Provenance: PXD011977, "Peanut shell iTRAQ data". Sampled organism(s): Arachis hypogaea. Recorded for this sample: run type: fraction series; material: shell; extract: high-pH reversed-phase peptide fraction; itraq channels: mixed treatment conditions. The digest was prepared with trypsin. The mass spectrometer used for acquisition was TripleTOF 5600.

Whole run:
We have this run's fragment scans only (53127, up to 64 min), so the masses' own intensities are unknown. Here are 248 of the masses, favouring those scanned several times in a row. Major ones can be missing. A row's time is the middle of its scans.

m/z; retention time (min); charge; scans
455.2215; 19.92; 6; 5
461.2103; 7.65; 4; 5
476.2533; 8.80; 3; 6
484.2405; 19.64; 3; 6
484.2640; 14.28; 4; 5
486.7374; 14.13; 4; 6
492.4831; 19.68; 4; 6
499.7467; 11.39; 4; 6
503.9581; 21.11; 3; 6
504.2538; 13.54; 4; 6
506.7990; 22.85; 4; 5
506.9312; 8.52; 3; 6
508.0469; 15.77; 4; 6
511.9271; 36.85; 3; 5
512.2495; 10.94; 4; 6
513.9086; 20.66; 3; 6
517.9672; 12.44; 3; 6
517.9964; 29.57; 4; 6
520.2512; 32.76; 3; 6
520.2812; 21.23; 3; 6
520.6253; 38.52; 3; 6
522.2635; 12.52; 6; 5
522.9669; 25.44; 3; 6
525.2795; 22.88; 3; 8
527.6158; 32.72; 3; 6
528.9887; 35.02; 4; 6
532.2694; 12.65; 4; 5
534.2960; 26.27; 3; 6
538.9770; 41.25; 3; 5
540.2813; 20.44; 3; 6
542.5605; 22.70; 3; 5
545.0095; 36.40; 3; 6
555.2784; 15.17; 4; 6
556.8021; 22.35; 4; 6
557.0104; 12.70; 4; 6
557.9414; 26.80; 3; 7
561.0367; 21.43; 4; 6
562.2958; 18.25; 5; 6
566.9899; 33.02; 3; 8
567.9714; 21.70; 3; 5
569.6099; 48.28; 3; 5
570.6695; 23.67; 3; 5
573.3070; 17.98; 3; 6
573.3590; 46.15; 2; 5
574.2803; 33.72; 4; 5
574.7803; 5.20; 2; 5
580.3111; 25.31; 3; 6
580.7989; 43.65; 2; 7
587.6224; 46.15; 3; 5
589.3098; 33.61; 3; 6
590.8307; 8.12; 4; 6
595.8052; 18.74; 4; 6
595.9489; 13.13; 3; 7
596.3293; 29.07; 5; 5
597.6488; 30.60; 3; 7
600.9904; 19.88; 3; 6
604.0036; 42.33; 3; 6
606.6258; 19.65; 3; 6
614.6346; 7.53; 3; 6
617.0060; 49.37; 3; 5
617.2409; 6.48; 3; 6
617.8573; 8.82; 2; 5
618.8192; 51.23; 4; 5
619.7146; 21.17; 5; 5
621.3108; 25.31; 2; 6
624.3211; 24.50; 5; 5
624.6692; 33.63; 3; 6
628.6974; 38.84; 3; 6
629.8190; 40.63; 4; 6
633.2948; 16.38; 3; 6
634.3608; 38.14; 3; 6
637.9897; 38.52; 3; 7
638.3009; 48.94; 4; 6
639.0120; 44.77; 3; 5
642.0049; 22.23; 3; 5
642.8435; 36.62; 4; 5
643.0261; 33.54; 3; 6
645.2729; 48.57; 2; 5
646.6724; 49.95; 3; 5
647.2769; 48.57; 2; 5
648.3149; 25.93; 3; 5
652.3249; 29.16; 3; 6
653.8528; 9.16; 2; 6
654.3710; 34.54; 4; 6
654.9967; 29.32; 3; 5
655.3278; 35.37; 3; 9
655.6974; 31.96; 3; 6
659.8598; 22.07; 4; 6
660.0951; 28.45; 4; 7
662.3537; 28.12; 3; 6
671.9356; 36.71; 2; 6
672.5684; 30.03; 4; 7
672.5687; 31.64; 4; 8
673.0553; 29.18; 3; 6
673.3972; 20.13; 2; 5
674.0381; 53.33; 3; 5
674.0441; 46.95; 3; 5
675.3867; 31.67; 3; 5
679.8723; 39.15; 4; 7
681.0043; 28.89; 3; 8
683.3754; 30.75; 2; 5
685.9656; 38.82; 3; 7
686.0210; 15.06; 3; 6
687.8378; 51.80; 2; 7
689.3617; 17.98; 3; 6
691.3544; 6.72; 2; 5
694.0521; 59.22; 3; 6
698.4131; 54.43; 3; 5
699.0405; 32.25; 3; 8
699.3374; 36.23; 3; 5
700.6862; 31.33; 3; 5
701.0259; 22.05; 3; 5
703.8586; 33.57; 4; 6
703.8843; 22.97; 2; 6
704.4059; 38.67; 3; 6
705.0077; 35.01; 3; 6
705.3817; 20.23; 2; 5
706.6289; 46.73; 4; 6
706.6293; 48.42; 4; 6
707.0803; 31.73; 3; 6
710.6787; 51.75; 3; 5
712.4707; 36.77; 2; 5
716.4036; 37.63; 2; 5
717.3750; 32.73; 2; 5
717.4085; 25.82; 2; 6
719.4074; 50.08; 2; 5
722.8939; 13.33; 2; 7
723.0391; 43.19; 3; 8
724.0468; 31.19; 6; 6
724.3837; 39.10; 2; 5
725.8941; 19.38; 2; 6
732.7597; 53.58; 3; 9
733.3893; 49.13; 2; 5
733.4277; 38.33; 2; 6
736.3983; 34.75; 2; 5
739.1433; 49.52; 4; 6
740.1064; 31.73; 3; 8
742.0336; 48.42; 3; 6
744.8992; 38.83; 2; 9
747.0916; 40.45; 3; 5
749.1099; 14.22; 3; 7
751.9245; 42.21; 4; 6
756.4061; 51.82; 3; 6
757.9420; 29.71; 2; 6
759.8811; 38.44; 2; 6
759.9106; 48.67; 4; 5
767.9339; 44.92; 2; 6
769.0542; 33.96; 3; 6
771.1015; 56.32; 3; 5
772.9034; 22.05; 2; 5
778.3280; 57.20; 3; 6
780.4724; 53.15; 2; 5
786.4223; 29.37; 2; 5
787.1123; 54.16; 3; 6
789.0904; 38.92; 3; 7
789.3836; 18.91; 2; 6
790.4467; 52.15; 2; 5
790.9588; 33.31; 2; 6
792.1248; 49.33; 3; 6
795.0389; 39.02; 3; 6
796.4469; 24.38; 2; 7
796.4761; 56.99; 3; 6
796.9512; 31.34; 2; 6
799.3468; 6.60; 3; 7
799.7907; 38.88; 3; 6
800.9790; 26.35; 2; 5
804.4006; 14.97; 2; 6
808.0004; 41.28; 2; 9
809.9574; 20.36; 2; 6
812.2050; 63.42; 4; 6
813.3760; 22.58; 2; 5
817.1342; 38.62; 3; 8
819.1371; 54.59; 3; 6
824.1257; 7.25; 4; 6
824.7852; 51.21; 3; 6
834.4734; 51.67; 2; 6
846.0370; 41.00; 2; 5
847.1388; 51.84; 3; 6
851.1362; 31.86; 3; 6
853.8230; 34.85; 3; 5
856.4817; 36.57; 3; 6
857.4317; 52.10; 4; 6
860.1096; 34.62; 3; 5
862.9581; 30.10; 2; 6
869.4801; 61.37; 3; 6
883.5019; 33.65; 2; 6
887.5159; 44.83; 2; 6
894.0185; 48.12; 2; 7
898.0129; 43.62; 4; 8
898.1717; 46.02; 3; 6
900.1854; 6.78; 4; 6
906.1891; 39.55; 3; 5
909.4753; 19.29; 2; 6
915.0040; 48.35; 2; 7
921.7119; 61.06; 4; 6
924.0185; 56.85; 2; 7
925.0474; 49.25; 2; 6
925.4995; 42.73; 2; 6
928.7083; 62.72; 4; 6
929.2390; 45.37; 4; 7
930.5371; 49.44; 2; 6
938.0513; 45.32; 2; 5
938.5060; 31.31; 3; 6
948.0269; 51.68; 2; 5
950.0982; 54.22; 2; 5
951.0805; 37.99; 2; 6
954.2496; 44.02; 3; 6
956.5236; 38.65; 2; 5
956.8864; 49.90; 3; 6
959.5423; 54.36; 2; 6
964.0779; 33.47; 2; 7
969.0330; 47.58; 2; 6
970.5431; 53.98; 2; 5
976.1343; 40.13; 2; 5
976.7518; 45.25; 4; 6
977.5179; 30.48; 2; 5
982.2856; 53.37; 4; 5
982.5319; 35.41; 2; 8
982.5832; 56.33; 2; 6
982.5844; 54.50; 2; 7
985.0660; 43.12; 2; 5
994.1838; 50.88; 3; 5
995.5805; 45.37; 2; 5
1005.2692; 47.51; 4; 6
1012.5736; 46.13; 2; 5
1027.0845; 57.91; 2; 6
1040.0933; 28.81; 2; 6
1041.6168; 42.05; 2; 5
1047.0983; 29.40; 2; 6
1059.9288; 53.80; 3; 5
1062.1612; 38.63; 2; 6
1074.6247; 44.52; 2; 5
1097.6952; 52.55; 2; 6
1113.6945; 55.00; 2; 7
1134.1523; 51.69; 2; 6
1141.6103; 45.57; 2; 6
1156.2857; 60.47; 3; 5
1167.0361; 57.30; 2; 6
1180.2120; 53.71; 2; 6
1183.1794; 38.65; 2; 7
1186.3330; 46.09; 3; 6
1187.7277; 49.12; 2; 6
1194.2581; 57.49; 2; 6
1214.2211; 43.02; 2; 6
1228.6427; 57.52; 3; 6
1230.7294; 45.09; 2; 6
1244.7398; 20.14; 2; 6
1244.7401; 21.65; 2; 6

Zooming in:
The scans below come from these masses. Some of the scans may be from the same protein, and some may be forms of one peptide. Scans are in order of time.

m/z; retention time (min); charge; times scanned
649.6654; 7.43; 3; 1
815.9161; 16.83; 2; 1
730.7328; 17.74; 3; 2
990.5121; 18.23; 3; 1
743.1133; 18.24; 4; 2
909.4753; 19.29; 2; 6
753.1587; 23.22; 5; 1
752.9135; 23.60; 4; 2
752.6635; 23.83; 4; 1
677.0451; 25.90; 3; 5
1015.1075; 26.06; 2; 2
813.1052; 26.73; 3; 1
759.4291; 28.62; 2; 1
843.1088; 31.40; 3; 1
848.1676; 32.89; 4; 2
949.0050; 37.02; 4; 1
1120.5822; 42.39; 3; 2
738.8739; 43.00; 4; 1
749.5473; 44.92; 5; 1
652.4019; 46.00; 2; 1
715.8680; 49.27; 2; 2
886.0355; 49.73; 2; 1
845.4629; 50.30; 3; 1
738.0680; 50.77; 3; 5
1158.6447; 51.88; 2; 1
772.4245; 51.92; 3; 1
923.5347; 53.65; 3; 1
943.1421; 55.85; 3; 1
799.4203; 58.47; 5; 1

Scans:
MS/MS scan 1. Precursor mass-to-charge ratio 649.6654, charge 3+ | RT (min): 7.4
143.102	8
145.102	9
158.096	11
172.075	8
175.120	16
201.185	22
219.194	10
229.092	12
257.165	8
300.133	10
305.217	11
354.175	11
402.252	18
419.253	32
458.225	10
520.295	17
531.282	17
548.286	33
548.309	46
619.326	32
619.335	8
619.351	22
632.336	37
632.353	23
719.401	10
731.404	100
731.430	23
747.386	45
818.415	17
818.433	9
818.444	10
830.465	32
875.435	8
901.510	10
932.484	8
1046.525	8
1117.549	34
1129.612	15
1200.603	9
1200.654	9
Fragment annotation: 175.12 = y(1) +R, 402.25 = y(3) +QV, 531.28 = y(4) +E, 632.34 = y(5) +T, 731.40 = y(6) +V, 830.47 = y(7) +V, 901.51 = y(8) +A, 1129.61 = y(11) +GGN, 1200.65 = y(12) +A, 419.25 = b(1) +[+304.2054]-N, 548.31 = b(2) +E, 619.34 = b(3) +A, 747.39 = b(4) +Q, 818.43 = b(5) +A, 932.48 = b(7) +GG, 1046.53 = b(8) +N, 1117.55 = b(9) +A, 257.17 = y(2)-NH3, 520.30 = a(2), 719.40 = a(4), 229.09 = int(GGN), 300.13 = int(AGGN), 458.23 = int(VTEQ)
Potential peptides: {"[+304.2054]-NEAQAGGNAVVTEQVR": "99%"}

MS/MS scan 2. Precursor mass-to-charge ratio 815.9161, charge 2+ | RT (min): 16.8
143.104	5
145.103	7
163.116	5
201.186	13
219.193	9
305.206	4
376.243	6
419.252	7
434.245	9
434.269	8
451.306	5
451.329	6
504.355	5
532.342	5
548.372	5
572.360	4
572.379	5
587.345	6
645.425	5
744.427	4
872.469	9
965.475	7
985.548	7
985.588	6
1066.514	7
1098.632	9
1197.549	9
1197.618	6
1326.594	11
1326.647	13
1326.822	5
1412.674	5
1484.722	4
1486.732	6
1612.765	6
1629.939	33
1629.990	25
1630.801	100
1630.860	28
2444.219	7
Fragment annotation: 965.48 = y(10), 1066.51 = y(11) +T, 1197.55 = y(12) +M
Potential peptides: {"[+304.2054]-EMTGSGIFSGNAR": "90%"}

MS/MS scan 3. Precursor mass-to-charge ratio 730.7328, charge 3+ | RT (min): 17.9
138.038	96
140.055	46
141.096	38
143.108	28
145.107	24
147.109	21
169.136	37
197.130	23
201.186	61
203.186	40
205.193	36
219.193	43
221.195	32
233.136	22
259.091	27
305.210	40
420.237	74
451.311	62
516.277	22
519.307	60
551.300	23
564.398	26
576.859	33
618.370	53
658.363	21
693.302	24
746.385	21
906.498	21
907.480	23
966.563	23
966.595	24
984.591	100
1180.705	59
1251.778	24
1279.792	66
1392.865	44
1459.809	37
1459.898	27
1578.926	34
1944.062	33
Fragment annotation: 451.31 = y(1) +K[+304.2054], 564.40 = y(2) +L, 420.24 = b(1) +[+304.2054]-D, 519.31 = b(2) +V, 618.37 = b(3) +V, 906.50 = b(6) +SSN, 305.21 = intact tag
Potential peptides: {"[+304.2054]-DVVSSNLSDEEM[+15.9949]LK[+304.2054]": "90%"}

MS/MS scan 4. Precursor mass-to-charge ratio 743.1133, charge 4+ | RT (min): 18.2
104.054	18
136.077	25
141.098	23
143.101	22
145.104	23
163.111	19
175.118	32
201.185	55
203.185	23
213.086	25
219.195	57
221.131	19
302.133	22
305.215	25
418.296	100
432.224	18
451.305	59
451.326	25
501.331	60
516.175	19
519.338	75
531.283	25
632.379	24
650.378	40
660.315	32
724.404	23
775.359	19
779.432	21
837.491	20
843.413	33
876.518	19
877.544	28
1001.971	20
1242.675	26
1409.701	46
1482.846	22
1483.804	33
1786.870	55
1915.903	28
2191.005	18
Fragment annotation: 175.12 = y(1) +R, 432.22 = y(3) +QE, 531.28 = y(4) +V, 660.32 = y(5) +E, 775.36 = y(6) +D, 1409.70 = y(9) +SK[+304.2054]D, 843.41 = y(11)^2 +FE, 1786.87 = y(12) +T, 1915.90 = y(13) +E, 1001.97 = y(14)^2 +S, 2191.01 = y(16) +TS, 418.30 = b(1) +[+304.2054]-I, 519.34 = b(2) +T, 650.38 = b(3) +M, 779.43 = b(4) +E, 501.33 = b(2)-H2O, 632.38 = b(3)-H2O, 104.05 = immonium M
Potential peptides: {"[+304.2054]-ITMETSSETFESK[+304.2054]DDEVQER": "99%"}

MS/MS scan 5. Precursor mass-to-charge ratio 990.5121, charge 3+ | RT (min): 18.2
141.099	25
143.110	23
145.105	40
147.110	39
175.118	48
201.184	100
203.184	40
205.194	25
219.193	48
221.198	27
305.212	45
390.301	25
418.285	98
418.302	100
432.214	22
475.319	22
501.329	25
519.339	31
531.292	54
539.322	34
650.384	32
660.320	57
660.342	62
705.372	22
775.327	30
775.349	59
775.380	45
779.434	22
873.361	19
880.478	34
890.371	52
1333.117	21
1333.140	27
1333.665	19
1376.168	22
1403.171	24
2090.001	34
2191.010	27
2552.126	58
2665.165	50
Same neutral mass as scan 4, in a different charge state and at about the same time. Recurring here: scan 4's b(2), b(3), b(4), y(1), y(3), y(4), y(6) and y(16).
Fragment annotation: 175.12 = y(1) +R, 432.21 = y(3) +QE, 531.29 = y(4) +V, 660.34 = y(5) +E, 775.35 = y(6) +D, 890.37 = y(7) +D, 705.37 = y(9)^2 +SK[+304.2054], 2090.00 = y(15), 2191.01 = y(16) +T, 2552.13 = y(19) +TME, 418.30 = b(1) +[+304.2054]-I, 519.34 = b(2) +T, 650.38 = b(3) +M, 779.43 = b(4) +E, 880.48 = b(5) +T, 1333.67 = b(18)^2, 873.36 = y(7)-NH3, 501.33 = b(2)-H2O, 390.30 = a(1), 305.21 = intact tag
Potential peptides: {"[+304.2054]-ITMETSSETFESK[+304.2054]DDEVQER": "99%"}

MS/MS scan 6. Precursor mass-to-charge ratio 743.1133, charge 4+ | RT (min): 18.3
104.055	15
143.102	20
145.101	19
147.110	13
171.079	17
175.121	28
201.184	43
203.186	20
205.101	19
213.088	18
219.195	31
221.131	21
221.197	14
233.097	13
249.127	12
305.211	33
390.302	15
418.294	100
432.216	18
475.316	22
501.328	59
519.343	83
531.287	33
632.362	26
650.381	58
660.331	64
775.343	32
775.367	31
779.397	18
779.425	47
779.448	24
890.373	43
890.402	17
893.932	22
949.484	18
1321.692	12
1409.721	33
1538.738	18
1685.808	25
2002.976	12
The same precursor as scan 4 and at about the same time. The peaks in common include that scan's b(3), b(4), y(1), y(3), y(4), y(5), y(6) and y(9).
Fragment annotation: 175.12 = y(1) +R, 432.22 = y(3) +QE, 531.29 = y(4) +V, 660.33 = y(5) +E, 775.37 = y(6) +D, 890.37 = y(7) +D, 1409.72 = y(9) +SK[+304.2054], 1538.74 = y(10) +E, 1685.81 = y(11) +F, 893.93 = y(12)^2 +T, 2002.98 = y(14) +SE, 418.29 = b(1) +[+304.2054]-I, 519.34 = b(2) +T, 650.38 = b(3) +M, 779.43 = b(4) +E, 501.33 = b(2)-H2O, 632.36 = b(3)-H2O, 949.48 = b(6)-H2O, 390.30 = a(1), 205.10 = int(TM-CO), 233.10 = int(TM), 104.06 = immonium M, 305.21 = intact tag
Potential peptides: {"[+304.2054]-ITMETSSETFESK[+304.2054]DDEVQER": "99%"}

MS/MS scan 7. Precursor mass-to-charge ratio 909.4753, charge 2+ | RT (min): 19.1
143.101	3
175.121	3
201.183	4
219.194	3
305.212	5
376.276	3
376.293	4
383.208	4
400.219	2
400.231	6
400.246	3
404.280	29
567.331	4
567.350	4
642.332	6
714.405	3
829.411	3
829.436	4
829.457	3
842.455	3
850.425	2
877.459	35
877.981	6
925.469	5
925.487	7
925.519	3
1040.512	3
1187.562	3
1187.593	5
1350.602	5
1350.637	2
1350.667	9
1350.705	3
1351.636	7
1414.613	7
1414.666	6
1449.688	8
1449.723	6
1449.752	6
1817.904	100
Fragment annotation: 175.12 = y(1) +R, 400.23 = y(4) +PAG, 642.33 = y(7) +GGQ, 842.46 = y(9) +SI, 1414.67 = y(13), 404.28 = b(1) +[+304.2054]-V, 567.35 = b(2) +Y, 714.41 = b(3) +F, 829.44 = b(4) +D, 383.21 = y(4)-NH3, 925.49 = y(10)-CH4SO, 1040.51 = y(11)-CH4SO, 376.29 = a(1), 877.46 = p-CH4SO^2, 305.21 = intact tag
Potential peptides: {"[+304.2054]-VYFDM[+15.9949]SIGGQPAGR": "99%"}

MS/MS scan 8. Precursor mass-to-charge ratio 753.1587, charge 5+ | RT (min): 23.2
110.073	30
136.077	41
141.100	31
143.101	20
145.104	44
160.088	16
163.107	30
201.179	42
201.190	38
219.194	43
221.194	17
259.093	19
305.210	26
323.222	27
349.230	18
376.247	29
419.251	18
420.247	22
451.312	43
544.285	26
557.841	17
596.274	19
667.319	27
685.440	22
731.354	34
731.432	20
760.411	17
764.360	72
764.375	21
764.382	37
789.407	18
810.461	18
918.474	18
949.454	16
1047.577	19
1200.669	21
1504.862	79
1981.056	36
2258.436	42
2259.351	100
Fragment annotation: 596.27 = y(5), 667.32 = y(6) +A, 764.38 = y(7) +P, 420.25 = b(1) +[+304.2054]-D, 731.35 = b(13)^3, 136.08 = immonium Y
Potential peptides: {"[+304.2054]-DRC[+57.0215]PDAYSYPK[+304.2054]DDPTSLFTC[+57.0215]PAGSNYR": "60%"}

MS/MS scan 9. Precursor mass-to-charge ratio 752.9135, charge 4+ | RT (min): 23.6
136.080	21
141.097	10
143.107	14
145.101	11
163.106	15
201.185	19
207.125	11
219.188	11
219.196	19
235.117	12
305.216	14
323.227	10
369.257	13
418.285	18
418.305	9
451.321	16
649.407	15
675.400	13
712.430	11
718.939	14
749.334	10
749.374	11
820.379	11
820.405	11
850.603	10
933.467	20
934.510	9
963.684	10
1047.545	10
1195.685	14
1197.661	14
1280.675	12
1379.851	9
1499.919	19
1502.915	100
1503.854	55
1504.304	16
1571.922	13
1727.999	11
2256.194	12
Fragment annotation: 749.37 = y(6), 820.41 = y(7) +A, 933.47 = y(8) +I, 1280.68 = y(11) +PHL, 369.26 = b(1)^2 +[+304.2054]-K[+304.2054], 850.60 = b(2) +L, 963.68 = b(3) +I, 1379.85 = b(7), 718.94 = b(8)^2 +G, 1728.00 = b(10) +YQ, 305.22 = intact tag
Potential peptides: {"[+304.2054]-K[+304.2054]LITEADGYQPHLIAPEQGYR with an M+1 precursor": "85%"}

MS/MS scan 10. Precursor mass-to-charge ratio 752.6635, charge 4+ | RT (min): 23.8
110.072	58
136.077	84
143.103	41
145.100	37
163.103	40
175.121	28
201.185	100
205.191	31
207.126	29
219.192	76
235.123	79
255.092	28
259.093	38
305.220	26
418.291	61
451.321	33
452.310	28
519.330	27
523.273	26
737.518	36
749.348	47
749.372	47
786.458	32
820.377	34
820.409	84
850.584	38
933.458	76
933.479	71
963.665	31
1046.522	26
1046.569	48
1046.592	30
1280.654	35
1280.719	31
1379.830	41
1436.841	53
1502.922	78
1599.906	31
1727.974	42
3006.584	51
Fragment annotation: 175.12 = y(1) +R, 749.35 = y(6), 820.41 = y(7) +A, 933.48 = y(8) +I, 1046.57 = y(9) +L, 1280.65 = y(11) +PH, 737.52 = b(1) +[+304.2054]-K[+304.2054], 850.58 = b(2) +L, 963.67 = b(3) +I, 1379.83 = b(7), 1436.84 = b(8) +G, 1599.91 = b(9) +Y, 1727.97 = b(10) +Q, 110.07 = immonium H, 136.08 = immonium Y
Potential peptides: {"[+304.2054]-K[+304.2054]LITEADGYQPHLIAPEQGYR": "99%"}

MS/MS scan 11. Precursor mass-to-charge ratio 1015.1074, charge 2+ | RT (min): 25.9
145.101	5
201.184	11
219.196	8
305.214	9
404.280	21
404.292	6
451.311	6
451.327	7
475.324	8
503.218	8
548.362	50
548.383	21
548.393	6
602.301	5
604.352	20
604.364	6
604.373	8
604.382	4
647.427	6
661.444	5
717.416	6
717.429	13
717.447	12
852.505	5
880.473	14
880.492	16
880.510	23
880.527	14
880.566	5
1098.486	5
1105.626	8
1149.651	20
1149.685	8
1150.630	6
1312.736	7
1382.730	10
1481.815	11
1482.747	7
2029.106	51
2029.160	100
Fragment annotation: 451.31 = y(1) +K[+304.2054], 548.36 = y(2) +P, 647.43 = y(3) +V, 1149.65 = y(7), 1312.74 = y(8) +Y, 404.28 = b(1) +[+304.2054]-V, 475.32 = b(2) +A, 604.36 = b(3) +E, 717.45 = b(4) +L, 880.51 = b(5) +Y, 1105.63 = b(7) +PQ, 1382.73 = b(9) +YN, 1481.82 = b(10) +V, 2029.16 = p, 305.21 = intact tag
Potential peptides: {"[+304.2054]-VAELYPQYNVPK[+304.2054]": "99%"}

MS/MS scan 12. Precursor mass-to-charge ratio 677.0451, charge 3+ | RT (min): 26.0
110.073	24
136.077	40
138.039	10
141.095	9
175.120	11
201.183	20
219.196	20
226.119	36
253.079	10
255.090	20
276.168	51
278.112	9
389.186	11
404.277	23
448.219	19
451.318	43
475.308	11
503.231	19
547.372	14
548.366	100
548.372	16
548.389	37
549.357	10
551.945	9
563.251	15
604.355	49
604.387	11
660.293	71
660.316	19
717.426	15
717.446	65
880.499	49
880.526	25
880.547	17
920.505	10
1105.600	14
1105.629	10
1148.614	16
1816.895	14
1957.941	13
The same neutral mass as scan 11, in a different charge state and at about the same time. Shared peaks include that scan's b(1), b(3), b(4), b(5), b(7), y(1) and y(2).
Fragment annotation: 451.32 = y(1) +K[+304.2054], 548.37 = y(2) +P, 404.28 = b(1) +[+304.2054]-V, 604.36 = b(3) +AE, 717.45 = b(4) +L, 880.50 = b(5) +Y, 1105.63 = b(7) +PQ, 136.08 = immonium Y
Potential peptides: {"[+304.2054]-VAELYPQYNVPK[+304.2054]": "99%"}

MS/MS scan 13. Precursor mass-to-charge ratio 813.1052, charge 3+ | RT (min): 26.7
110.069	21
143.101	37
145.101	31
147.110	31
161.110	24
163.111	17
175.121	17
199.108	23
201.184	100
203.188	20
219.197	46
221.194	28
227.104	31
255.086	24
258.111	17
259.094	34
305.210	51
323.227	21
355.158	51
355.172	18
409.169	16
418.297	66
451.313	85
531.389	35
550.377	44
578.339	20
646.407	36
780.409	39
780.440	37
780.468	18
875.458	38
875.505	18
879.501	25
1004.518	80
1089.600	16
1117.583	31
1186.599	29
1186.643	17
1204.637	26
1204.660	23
Fragment annotation: 451.31 = y(1) +K[+304.2054], 550.38 = y(2) +V, 780.44 = y(4) +N[+0.9840]D, 879.50 = y(5) +V, 418.30 = b(1) +[+304.2054]-L, 531.39 = b(2) +L, 646.41 = b(3) +D, 1004.52 = b(6) +NDE, 1117.58 = b(7) +L, 1204.64 = b(8) +S, 1186.64 = b(8)-H2O, 1089.60 = a(7), 355.16 = int(PEQ), 305.21 = intact tag
Potential peptides: {"[+304.2054]-LLDNDELSPEQVN[+0.9840]DVK[+304.2054]": "95%"}

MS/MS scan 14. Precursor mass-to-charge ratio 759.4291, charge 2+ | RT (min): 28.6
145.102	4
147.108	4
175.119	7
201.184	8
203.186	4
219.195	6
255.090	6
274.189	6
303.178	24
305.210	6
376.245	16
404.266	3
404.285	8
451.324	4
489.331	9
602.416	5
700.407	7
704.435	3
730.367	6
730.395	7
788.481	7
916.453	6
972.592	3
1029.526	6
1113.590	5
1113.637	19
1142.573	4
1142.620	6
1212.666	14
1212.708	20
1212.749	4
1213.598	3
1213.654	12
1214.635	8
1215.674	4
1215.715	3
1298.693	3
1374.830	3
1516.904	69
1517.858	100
Fragment annotation: 175.12 = y(1) +R, 303.18 = y(2) +Q, 730.40 = y(7), 916.45 = y(9) +AD, 1029.53 = y(10) +L, 1142.62 = y(11) +L, 376.25 = b(1) +[+304.2054]-A, 489.33 = b(2) +L, 602.42 = b(3) +L, 788.48 = b(5) +AD, 972.59 = b(7) +LA, 1215.67 = b(10) +AGD, 1517.86 = p, 305.21 = intact tag
Potential peptides: {"[+304.2054]-ALLADLAAGDQR": "99%"}

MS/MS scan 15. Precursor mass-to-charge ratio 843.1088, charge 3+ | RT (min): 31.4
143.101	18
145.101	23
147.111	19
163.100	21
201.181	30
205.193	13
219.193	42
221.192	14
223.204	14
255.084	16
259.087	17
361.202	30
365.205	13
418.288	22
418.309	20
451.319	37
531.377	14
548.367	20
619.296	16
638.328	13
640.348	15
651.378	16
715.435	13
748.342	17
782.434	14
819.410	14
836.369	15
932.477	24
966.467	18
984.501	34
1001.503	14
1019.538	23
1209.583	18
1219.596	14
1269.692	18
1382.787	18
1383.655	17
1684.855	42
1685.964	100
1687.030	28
Fragment annotation: 819.41 = y(8), 932.48 = y(9) +L, 640.35 = b(3) +[+304.2054]-STF, 782.43 = b(5) +AA, 984.50 = b(7) +DS, 1209.58 = b(10) +PAG, 1001.50 = y(10)-H2O, 966.47 = b(7)-H2O
Potential peptides: {"[+304.2054]-STFAADSPAGVSISLAEAGQTSR": "90%"}

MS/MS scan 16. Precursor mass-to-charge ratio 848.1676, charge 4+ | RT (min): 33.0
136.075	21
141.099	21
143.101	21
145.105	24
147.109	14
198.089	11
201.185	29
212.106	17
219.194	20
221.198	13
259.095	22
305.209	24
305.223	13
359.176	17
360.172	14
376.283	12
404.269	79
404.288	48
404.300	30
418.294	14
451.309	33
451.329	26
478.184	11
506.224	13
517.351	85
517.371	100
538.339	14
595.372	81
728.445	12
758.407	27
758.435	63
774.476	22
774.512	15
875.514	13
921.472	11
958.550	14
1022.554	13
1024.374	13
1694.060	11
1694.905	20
Fragment annotation: 595.37 = y(3) +GSK[+304.2054], 758.44 = y(4) +Y, 958.55 = y(6) +SI, 404.29 = b(1) +[+304.2054]-V, 517.37 = b(2) +I, 875.51 = b(5) +PNF, 1022.55 = b(6) +M[+15.9949], 376.28 = a(1), 136.08 = immonium Y
Potential peptides: {"[+304.2054]-VIPNFM[+15.9949]C[+57.0215]QGGDFTAGN[+0.9840]GTGGESIYGSK[+304.2054]": "55%", "[+304.2054]-VIPNFM[+15.9949]C[+57.0215]QGGDFTAGNGTGGESIYGSK[+304.2054] with an M+1 precursor": "35%"}
A deamidated peptide is hard to tell from a heavier isotope of the unmodified one.

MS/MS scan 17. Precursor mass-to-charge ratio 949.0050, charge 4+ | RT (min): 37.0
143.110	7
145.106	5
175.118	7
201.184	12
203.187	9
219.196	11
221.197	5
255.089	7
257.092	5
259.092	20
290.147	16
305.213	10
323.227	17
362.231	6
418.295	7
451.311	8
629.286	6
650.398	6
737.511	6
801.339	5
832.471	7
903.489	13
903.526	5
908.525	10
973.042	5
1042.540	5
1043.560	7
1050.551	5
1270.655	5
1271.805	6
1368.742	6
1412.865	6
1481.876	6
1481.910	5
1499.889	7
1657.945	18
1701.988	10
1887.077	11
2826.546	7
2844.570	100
Fragment annotation: 451.31 = y(1) +K[+304.2054], 737.51 = b(1) +[+304.2054]-K[+304.2054], 650.40 = b(7)^2, 1412.87 = b(8) +L, 1499.89 = b(9) +S, 1701.99 = b(11) +MA, 908.53 = b(12)^2 +N, 1887.08 = b(13) +A, 1042.54 = y(6)-NH3, 1481.91 = b(9)-H2O, 305.21 = intact tag
Potential peptides: {"[+304.2054]-K[+304.2054]HTGPGILSMANAGPGTN[+0.9840]GSQFFIC[+57.0215]TSK[+304.2054] with an M+1 precursor": "55%", "[+304.2054]-K[+304.2054]HTGPGILSMANAGPGTNGSQFFIC[+57.0215]TSK[+304.2054] with an M+2 precursor": "20%", "[+304.2054]-K[+304.2054]HTGPGILSMAN[+0.9840]AGPGTNGSQFFIC[+57.0215]TSK[+304.2054] with an M+1 precursor": "10%"}
A deamidated peptide is hard to tell from a heavier isotope of the unmodified one.

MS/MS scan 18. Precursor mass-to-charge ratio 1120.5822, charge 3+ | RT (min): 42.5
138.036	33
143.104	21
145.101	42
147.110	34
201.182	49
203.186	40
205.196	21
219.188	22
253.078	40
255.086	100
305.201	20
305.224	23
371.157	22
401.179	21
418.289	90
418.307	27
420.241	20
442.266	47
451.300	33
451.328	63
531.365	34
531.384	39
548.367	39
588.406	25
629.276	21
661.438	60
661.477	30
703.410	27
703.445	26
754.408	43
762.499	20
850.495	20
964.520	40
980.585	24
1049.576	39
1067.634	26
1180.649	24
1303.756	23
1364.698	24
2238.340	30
Fragment annotation: 442.27 = b(1) +[+304.2054]-H, 754.41 = b(5), 980.59 = b(7) +IL, 1067.63 = b(8) +S, 1180.65 = b(9)-H2O
Potential peptides: {"[+304.2054]-HTGPGILSMANAGPGTN[+0.9840]GSQFFIC[+57.0215]TSK[+304.2054]": "15%", "[+304.2054]-HTGPGILSMANAGPGTNGSQFFIC[+57.0215]TSK[+304.2054] with an M+1 precursor": "15%"}
A deamidated peptide is hard to tell from a heavier isotope of the unmodified one.

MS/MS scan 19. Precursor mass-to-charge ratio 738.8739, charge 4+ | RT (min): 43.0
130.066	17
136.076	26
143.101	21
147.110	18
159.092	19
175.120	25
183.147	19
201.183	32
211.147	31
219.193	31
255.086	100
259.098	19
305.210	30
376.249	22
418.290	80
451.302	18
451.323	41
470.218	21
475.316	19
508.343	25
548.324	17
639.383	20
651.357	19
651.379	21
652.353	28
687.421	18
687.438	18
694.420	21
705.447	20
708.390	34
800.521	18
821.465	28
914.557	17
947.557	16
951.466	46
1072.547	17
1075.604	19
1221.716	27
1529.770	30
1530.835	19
Fragment annotation: 451.32 = y(1) +K[+304.2054], 508.34 = y(2) +G, 639.38 = y(3) +M, 376.25 = b(1) +[+304.2054]-A, 651.36 = b(4) +STS, 951.47 = b(6) +WN, 159.09 = immonium W
Potential peptides: {"[+304.2054]-ASTSWNVAPSNWQFGQTFMGK[+304.2054]": "90%"}

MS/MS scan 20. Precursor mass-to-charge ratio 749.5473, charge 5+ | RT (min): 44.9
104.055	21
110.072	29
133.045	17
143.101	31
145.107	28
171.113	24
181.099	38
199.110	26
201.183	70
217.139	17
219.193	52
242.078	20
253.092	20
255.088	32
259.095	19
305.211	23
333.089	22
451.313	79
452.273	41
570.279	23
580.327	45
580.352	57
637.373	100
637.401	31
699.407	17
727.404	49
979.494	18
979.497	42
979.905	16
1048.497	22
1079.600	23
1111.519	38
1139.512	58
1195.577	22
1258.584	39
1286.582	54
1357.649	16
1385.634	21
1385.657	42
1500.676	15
Fragment annotation: 451.31 = y(1) +K[+304.2054], 580.35 = y(2) +E, 637.37 = y(3) +G, 1079.60 = y(7), 452.27 = b(1) +[+304.2054]-F, 580.33 = b(2) +Q, 727.40 = b(3) +F, 979.49 = b(5) +HD, 1139.51 = b(6) +C[+57.0215], 1286.58 = b(7) +F, 1385.66 = b(8) +V, 1500.68 = b(9) +N[+0.9840], 979.91 = b(14)-H2O^2, 699.41 = a(3), 1111.52 = a(6), 1258.58 = a(7), 1357.65 = a(8), 253.09 = int(HD), 104.06 = immonium M, 110.07 = immonium H, 305.21 = intact tag
Potential peptides: {"[+304.2054]-FQFHDC[+57.0215]FVN[+0.9840]GC[+57.0215]DGSMLLDDTPTMLGEK[+304.2054]": "75%", "[+304.2054]-FQFHDC[+57.0215]FVNGC[+57.0215]DGSMLLDDTPTMLGEK[+304.2054] with an M+1 precursor": "5%"}
A deamidated peptide is hard to tell from a heavier isotope of the unmodified one.

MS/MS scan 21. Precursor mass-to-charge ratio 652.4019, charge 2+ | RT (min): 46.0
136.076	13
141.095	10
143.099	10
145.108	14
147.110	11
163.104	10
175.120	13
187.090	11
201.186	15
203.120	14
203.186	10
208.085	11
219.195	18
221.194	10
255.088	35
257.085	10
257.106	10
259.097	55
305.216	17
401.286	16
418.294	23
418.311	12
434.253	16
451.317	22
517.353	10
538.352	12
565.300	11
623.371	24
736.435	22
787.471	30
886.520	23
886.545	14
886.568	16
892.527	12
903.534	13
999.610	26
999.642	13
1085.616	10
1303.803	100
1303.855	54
Fragment annotation: 175.12 = y(1) +R, 401.29 = y(3) +LI, 787.47 = y(7), 886.55 = y(8) +V, 418.29 = b(1) +[+304.2054]-I, 903.53 = b(6), 305.22 = intact tag
Potential peptides: {"[+304.2054]-IVSIADLIR": "90%"}

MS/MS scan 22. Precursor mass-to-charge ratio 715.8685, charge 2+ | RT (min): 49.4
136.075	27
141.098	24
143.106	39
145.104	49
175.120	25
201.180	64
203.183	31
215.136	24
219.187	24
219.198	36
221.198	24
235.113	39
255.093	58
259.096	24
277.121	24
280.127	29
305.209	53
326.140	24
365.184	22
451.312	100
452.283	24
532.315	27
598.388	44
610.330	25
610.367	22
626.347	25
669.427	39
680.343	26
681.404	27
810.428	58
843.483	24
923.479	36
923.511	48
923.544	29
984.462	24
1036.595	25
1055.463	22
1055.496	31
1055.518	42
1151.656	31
Fragment annotation: 280.13 = y(2) +FN, 810.43 = b(5), 923.51 = b(6) +L, 1036.60 = b(7) +I
Potential peptides: {"[+304.2054]-TGFAELIDFN": "55%"}

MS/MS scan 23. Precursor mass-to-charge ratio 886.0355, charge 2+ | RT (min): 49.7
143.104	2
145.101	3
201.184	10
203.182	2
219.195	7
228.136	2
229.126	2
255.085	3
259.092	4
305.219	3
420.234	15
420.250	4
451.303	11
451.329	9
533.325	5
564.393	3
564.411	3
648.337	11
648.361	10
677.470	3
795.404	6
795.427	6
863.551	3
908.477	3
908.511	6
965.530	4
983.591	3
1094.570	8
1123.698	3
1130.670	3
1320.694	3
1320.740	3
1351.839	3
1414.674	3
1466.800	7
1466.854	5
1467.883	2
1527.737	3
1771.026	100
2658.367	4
Fragment annotation: 564.41 = y(2) +LK[+304.2054], 863.55 = y(5) +GEI, 1123.70 = y(7) +FI, 1351.84 = y(9) +LD, 420.23 = b(1) +[+304.2054]-D, 533.33 = b(2) +L, 648.36 = b(3) +D, 795.43 = b(4) +F, 908.51 = b(5) +I, 965.53 = b(6) +G, 1094.57 = b(7) +E, 1320.74 = b(9) +IL
Potential peptides: {"[+304.2054]-DLDFIGEILK[+304.2054]": "99%"}

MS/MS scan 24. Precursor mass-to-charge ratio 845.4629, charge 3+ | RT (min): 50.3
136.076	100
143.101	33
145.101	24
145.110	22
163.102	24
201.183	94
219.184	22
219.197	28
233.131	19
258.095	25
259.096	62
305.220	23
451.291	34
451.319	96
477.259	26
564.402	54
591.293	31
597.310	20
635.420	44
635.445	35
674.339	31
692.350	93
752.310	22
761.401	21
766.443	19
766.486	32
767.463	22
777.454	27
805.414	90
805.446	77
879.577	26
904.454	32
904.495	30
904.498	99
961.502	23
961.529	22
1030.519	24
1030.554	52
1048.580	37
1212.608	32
Fragment annotation: 451.32 = y(1) +K[+304.2054], 564.40 = y(2) +L, 635.45 = y(3) +A, 766.49 = y(4) +M, 879.58 = y(5) +I, 477.26 = b(2) +[+304.2054]-GD, 591.29 = b(3) +N, 692.35 = b(4) +T, 805.45 = b(5) +L, 904.50 = b(6) +V, 961.53 = b(7) +G, 674.34 = b(4)-H2O, 1030.55 = b(8)-H2O, 136.08 = immonium Y
Potential peptides: {"[+304.2054]-GDNTLVGSYLSEDIMALK[+304.2054]": "99%"}

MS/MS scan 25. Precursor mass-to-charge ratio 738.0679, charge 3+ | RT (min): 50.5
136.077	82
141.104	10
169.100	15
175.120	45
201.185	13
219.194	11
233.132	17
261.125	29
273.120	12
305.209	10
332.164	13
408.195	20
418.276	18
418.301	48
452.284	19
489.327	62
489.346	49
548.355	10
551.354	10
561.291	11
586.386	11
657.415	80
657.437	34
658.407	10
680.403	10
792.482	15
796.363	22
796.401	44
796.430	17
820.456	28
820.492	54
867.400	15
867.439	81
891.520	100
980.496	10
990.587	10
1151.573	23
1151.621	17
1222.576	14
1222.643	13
Fragment annotation: 175.12 = y(1) +R, 796.40 = y(6), 867.44 = y(7) +A, 1151.57 = y(10) +GNI, 1222.64 = y(11) +A, 418.30 = b(1) +[+304.2054]-L, 489.33 = b(2) +A, 586.39 = b(3) +P, 657.42 = b(4) +A, 820.49 = b(5) +Y, 891.52 = b(6) +A, 990.59 = b(7) +V, 273.12 = y(2)-NH3, 261.13 = int(PY), 408.20 = int(PYF), 136.08 = immonium Y
Potential peptides: {"[+304.2054]-LAPAYAVAGNIAPYFVDR": "99%"}

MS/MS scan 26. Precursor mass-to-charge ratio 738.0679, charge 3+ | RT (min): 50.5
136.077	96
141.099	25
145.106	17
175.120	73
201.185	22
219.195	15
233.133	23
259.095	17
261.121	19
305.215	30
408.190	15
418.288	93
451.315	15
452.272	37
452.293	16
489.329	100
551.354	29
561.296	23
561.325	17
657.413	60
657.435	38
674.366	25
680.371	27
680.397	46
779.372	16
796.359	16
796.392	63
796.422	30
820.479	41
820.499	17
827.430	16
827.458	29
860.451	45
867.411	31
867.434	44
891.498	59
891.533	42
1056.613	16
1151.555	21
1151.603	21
The same precursor as scan 25 and at about the same time. The peaks in common include scan 25's b(2), b(4), b(5), b(6), y(1), y(6) and y(7).
Fragment annotation: 175.12 = y(1) +R, 796.39 = y(6), 867.43 = y(7) +A, 1151.60 = y(10) +GNI, 418.29 = b(1) +[+304.2054]-L, 489.33 = b(2) +A, 657.41 = b(4) +PA, 820.48 = b(5) +Y, 891.53 = b(6) +A, 779.37 = y(6)-NH3, 261.12 = int(PY), 408.19 = int(PYF), 136.08 = immonium Y
Potential peptides: {"[+304.2054]-LAPAYAVAGNIAPYFVDR": "90%"}

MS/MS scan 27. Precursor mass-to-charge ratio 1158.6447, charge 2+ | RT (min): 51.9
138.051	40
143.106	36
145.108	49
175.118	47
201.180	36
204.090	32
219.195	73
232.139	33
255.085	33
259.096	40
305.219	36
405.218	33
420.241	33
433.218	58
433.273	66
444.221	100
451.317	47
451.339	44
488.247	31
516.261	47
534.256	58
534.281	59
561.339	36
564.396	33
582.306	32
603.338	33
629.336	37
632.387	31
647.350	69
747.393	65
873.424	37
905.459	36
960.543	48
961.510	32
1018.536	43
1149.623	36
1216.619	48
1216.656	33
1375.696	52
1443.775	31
Fragment annotation: 451.32 = y(1) +K[+304.2054], 564.40 = y(2) +I, 433.27 = b(1) +[+304.2054]-Q, 561.34 = b(2) +Q, 747.39 = b(4) +AD, 905.46 = b(6) +SA, 1018.54 = b(7) +L, 1216.62 = b(9)-H2O, 1149.62 = p-NH3^2
Potential peptides: {"[+304.2054]-QQADSALSEFLQEIK[+304.2054] with an M+1 precursor": "95%", "[+304.2054]-QQADSALSEFLQ[+0.9840]EIK[+304.2054]": "5%"}
A deamidated peptide is hard to tell from a heavier isotope of the unmodified one.

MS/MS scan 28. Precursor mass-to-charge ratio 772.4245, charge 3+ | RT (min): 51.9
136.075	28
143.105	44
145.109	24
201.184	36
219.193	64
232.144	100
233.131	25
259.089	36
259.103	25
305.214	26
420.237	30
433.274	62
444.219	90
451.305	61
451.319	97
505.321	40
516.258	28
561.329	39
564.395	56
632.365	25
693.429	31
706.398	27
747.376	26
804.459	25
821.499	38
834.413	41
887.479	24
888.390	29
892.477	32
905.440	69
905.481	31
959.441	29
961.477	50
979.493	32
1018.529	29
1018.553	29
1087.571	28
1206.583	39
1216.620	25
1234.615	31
Fragment annotation: 451.32 = y(1) +K[+304.2054], 564.40 = y(2) +I, 821.50 = y(4) +QE, 433.27 = b(1) +[+304.2054]-Q, 561.33 = b(2) +Q, 632.37 = b(3) +A, 834.41 = b(5) +DS, 1018.55 = b(7) +AL, 1234.62 = b(9) +SE, 1087.57 = b(8)-H2O, 1216.62 = b(9)-H2O, 305.21 = intact tag
Potential peptides: {"[+304.2054]-QQADSALSEFLQEIK[+304.2054]": "99%"}

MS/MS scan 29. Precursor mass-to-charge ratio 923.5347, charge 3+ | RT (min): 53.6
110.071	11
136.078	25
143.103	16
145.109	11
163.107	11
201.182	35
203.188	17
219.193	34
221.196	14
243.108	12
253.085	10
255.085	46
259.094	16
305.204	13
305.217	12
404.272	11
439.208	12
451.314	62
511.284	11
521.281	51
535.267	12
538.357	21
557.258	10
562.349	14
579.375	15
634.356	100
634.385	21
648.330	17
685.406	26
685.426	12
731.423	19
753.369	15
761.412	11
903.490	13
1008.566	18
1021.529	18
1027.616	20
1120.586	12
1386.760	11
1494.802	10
Fragment annotation: 451.31 = y(1) +K[+304.2054], 538.36 = y(2) +S, 685.43 = y(3) +F, 1027.62 = y(6) +TQL, 521.28 = b(2) +[+304.2054]-TD, 731.42 = b(4) +LP, 1386.76 = b(10), 1008.57 = b(7)-H2O
Potential peptides: {"[+304.2054]-TDLPPPTFNVNQLTQLFSK[+304.2054]": "90%"}

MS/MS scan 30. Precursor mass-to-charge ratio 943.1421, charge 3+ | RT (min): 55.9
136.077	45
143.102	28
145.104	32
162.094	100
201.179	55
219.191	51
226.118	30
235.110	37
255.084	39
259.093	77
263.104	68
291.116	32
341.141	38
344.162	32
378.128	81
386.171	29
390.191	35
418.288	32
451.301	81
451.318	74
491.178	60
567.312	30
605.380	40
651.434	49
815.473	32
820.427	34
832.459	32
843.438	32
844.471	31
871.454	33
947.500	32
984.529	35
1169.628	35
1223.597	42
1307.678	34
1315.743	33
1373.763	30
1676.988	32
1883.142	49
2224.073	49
Fragment annotation: 451.32 = y(1) +K[+304.2054], 651.43 = y(3) +SL, 1169.63 = y(8), 491.18 = b(4), 136.08 = immonium Y
Potential peptides: {"[+42.0106]-ADFDLPQDSYFLGFDSSTQSLK[+304.2054]": "60%"}

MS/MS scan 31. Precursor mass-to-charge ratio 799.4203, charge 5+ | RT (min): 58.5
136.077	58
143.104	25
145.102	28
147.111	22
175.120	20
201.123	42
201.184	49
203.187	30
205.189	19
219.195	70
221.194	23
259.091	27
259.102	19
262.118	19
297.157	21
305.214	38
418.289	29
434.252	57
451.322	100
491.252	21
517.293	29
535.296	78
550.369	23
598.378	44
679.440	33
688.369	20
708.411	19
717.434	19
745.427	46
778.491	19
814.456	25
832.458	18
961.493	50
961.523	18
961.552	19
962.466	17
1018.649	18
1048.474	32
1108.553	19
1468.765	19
Fragment annotation: 451.32 = y(1) +K[+304.2054], 598.38 = y(2) +F, 434.25 = b(1) +[+304.2054]-E, 535.30 = b(2) +T, 745.43 = b(4) +PL, 832.46 = b(5) +S, 961.52 = b(6) +E, 1108.55 = b(7) +F, 1468.77 = b(10) +FNV, 517.29 = b(2)-H2O, 814.46 = b(5)-H2O, 717.43 = a(4), 136.08 = immonium Y
Potential peptides: {"[+304.2054]-ETPLSEFFNVEVTALSSYEEK[+304.2054]EEQFK[+304.2054]": "90%"}

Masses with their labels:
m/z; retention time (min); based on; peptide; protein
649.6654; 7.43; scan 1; [+304.2054]-NEAQAGGNAVVTEQVR; Zinc finger ZPR1-type domain-containing protein (A0A445DHB3)
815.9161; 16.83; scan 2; [+304.2054]-EMTGSGIFSGNAR; DUF4057 domain-containing protein (A0A445B915)
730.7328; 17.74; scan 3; [+304.2054]-DVVSSNLSDEEM[+15.9949]LK[+304.2054]; Galactokinase (A0A445EM30)
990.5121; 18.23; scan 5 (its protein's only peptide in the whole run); [+304.2054]-ITMETSSETFESK[+304.2054]DDEVQER; CBM20 domain-containing protein (A0A445AKG0) (rests on one peptide)
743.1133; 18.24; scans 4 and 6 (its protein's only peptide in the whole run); [+304.2054]-ITMETSSETFESK[+304.2054]DDEVQER; CBM20 domain-containing protein (A0A445AKG0) (rests on one peptide)
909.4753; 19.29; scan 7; [+304.2054]-VYFDM[+15.9949]SIGGQPAGR; CYC
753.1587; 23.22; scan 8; [+304.2054]-DRC[+57.0215]PDAYSYPK[+304.2054]DDPTSLFTC[+57.0215]PAGSNYR (uncertain); Thaumatin-like protein (A0A445D6U0), if the peptide is right
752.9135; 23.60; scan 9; [+304.2054]-K[+304.2054]LITEADGYQPHLIAPEQGYR with an M+1 precursor; Dynamin-type G domain-containing protein (A0A444Z8B7)
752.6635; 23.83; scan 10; [+304.2054]-K[+304.2054]LITEADGYQPHLIAPEQGYR; Dynamin-type G domain-containing protein (A0A444Z8B7)
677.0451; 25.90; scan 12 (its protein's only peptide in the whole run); [+304.2054]-VAELYPQYNVPK[+304.2054]; NAD-dependent epimerase/dehydratase domain-containing protein (A0A444YB57) (rests on one peptide)
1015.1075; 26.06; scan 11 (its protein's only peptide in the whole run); [+304.2054]-VAELYPQYNVPK[+304.2054]; NAD-dependent epimerase/dehydratase domain-containing protein (A0A444YB57) (rests on one peptide)
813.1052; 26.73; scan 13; [+304.2054]-LLDNDELSPEQVN[+0.9840]DVK[+304.2054]; CCR4-NOT transcription complex subunit (A0A445AZE7)
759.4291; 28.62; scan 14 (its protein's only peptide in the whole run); [+304.2054]-ALLADLAAGDQR; Sucrose transport protein (A0A444XTA2) (rests on one peptide)
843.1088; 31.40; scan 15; [+304.2054]-STFAADSPAGVSISLAEAGQTSR; CCR4-NOT transcription complex subunit (A0A445AZE7)
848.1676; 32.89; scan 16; [+304.2054]-VIPNFM[+15.9949]C[+57.0215]QGGDFTAGN[+0.9840]GTGGESIYGSK[+304.2054] (uncertain); CYC
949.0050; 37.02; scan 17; [+304.2054]-K[+304.2054]HTGPGILSMANAGPGTN[+0.9840]GSQFFIC[+57.0215]TSK[+304.2054] with an M+1 precursor (uncertain); CYC
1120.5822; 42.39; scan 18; [+304.2054]-HTGPGILSMANAGPGTN[+0.9840]GSQFFIC[+57.0215]TSK[+304.2054] (only a guess); CYC, if the peptide is right
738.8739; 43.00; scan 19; [+304.2054]-ASTSWNVAPSNWQFGQTFMGK[+304.2054]; Expansin (A0A445AJB7)
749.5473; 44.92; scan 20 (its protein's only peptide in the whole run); [+304.2054]-FQFHDC[+57.0215]FVN[+0.9840]GC[+57.0215]DGSMLLDDTPTMLGEK[+304.2054] (uncertain); Peroxidase (A0A445B449) (rests on one peptide)
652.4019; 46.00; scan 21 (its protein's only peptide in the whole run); [+304.2054]-IVSIADLIR; GTP cyclohydrolase II (A0A445BAL0) (rests on one peptide)
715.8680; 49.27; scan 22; [+304.2054]-TGFAELIDFN (uncertain); Galactokinase (A0A445EM30), if the peptide is right
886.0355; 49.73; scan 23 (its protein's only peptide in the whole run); [+304.2054]-DLDFIGEILK[+304.2054]; BAHD acyltransferase (A0A444ZS56) (rests on one peptide)
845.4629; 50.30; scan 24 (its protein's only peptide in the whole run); [+304.2054]-GDNTLVGSYLSEDIMALK[+304.2054]; UBX domain-containing protein (A0A444X9L2) (rests on one peptide)
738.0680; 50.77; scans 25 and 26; [+304.2054]-LAPAYAVAGNIAPYFVDR; Xylulose kinase (A0A445C8W8)
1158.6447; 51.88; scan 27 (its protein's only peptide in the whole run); [+304.2054]-QQADSALSEFLQEIK[+304.2054] with an M+1 precursor; Vacuolar protein 14 C-terminal Fig4-binding domain-containing protein (A0A444ZUB6) (rests on one peptide)
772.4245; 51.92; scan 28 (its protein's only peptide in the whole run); [+304.2054]-QQADSALSEFLQEIK[+304.2054]; Vacuolar protein 14 C-terminal Fig4-binding domain-containing protein (A0A444ZUB6) (rests on one peptide)
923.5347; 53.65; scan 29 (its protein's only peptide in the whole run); [+304.2054]-TDLPPPTFNVNQLTQLFSK[+304.2054]; Peroxidase (A0A444X4F6) (rests on one peptide)
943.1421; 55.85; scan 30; [+42.0106]-ADFDLPQDSYFLGFDSSTQSLK[+304.2054] (uncertain); Xylulose kinase (A0A445C8W8), if the peptide is right
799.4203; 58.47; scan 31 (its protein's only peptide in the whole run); [+304.2054]-ETPLSEFFNVEVTALSSYEEK[+304.2054]EEQFK[+304.2054]; Protein ROOT HAIR DEFECTIVE 3 homolog (A0A444XDZ6) (rests on one peptide)

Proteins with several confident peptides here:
- Scans 7, 16 and 17: 3 peptides of Peptidyl-prolyl cis-trans isomerase (CYC, G9HPX8). These scans cover residues 6-19, 63-89 and 98-125 of its 172 residues. Scan 18 may belong here too.
- Scans 13 and 15: 2 peptides of CCR4-NOT transcription complex subunit (Ahy_B01g056735, A0A445AZE7). These scans cover residues 191-206 and 662-684 of its 891 residues.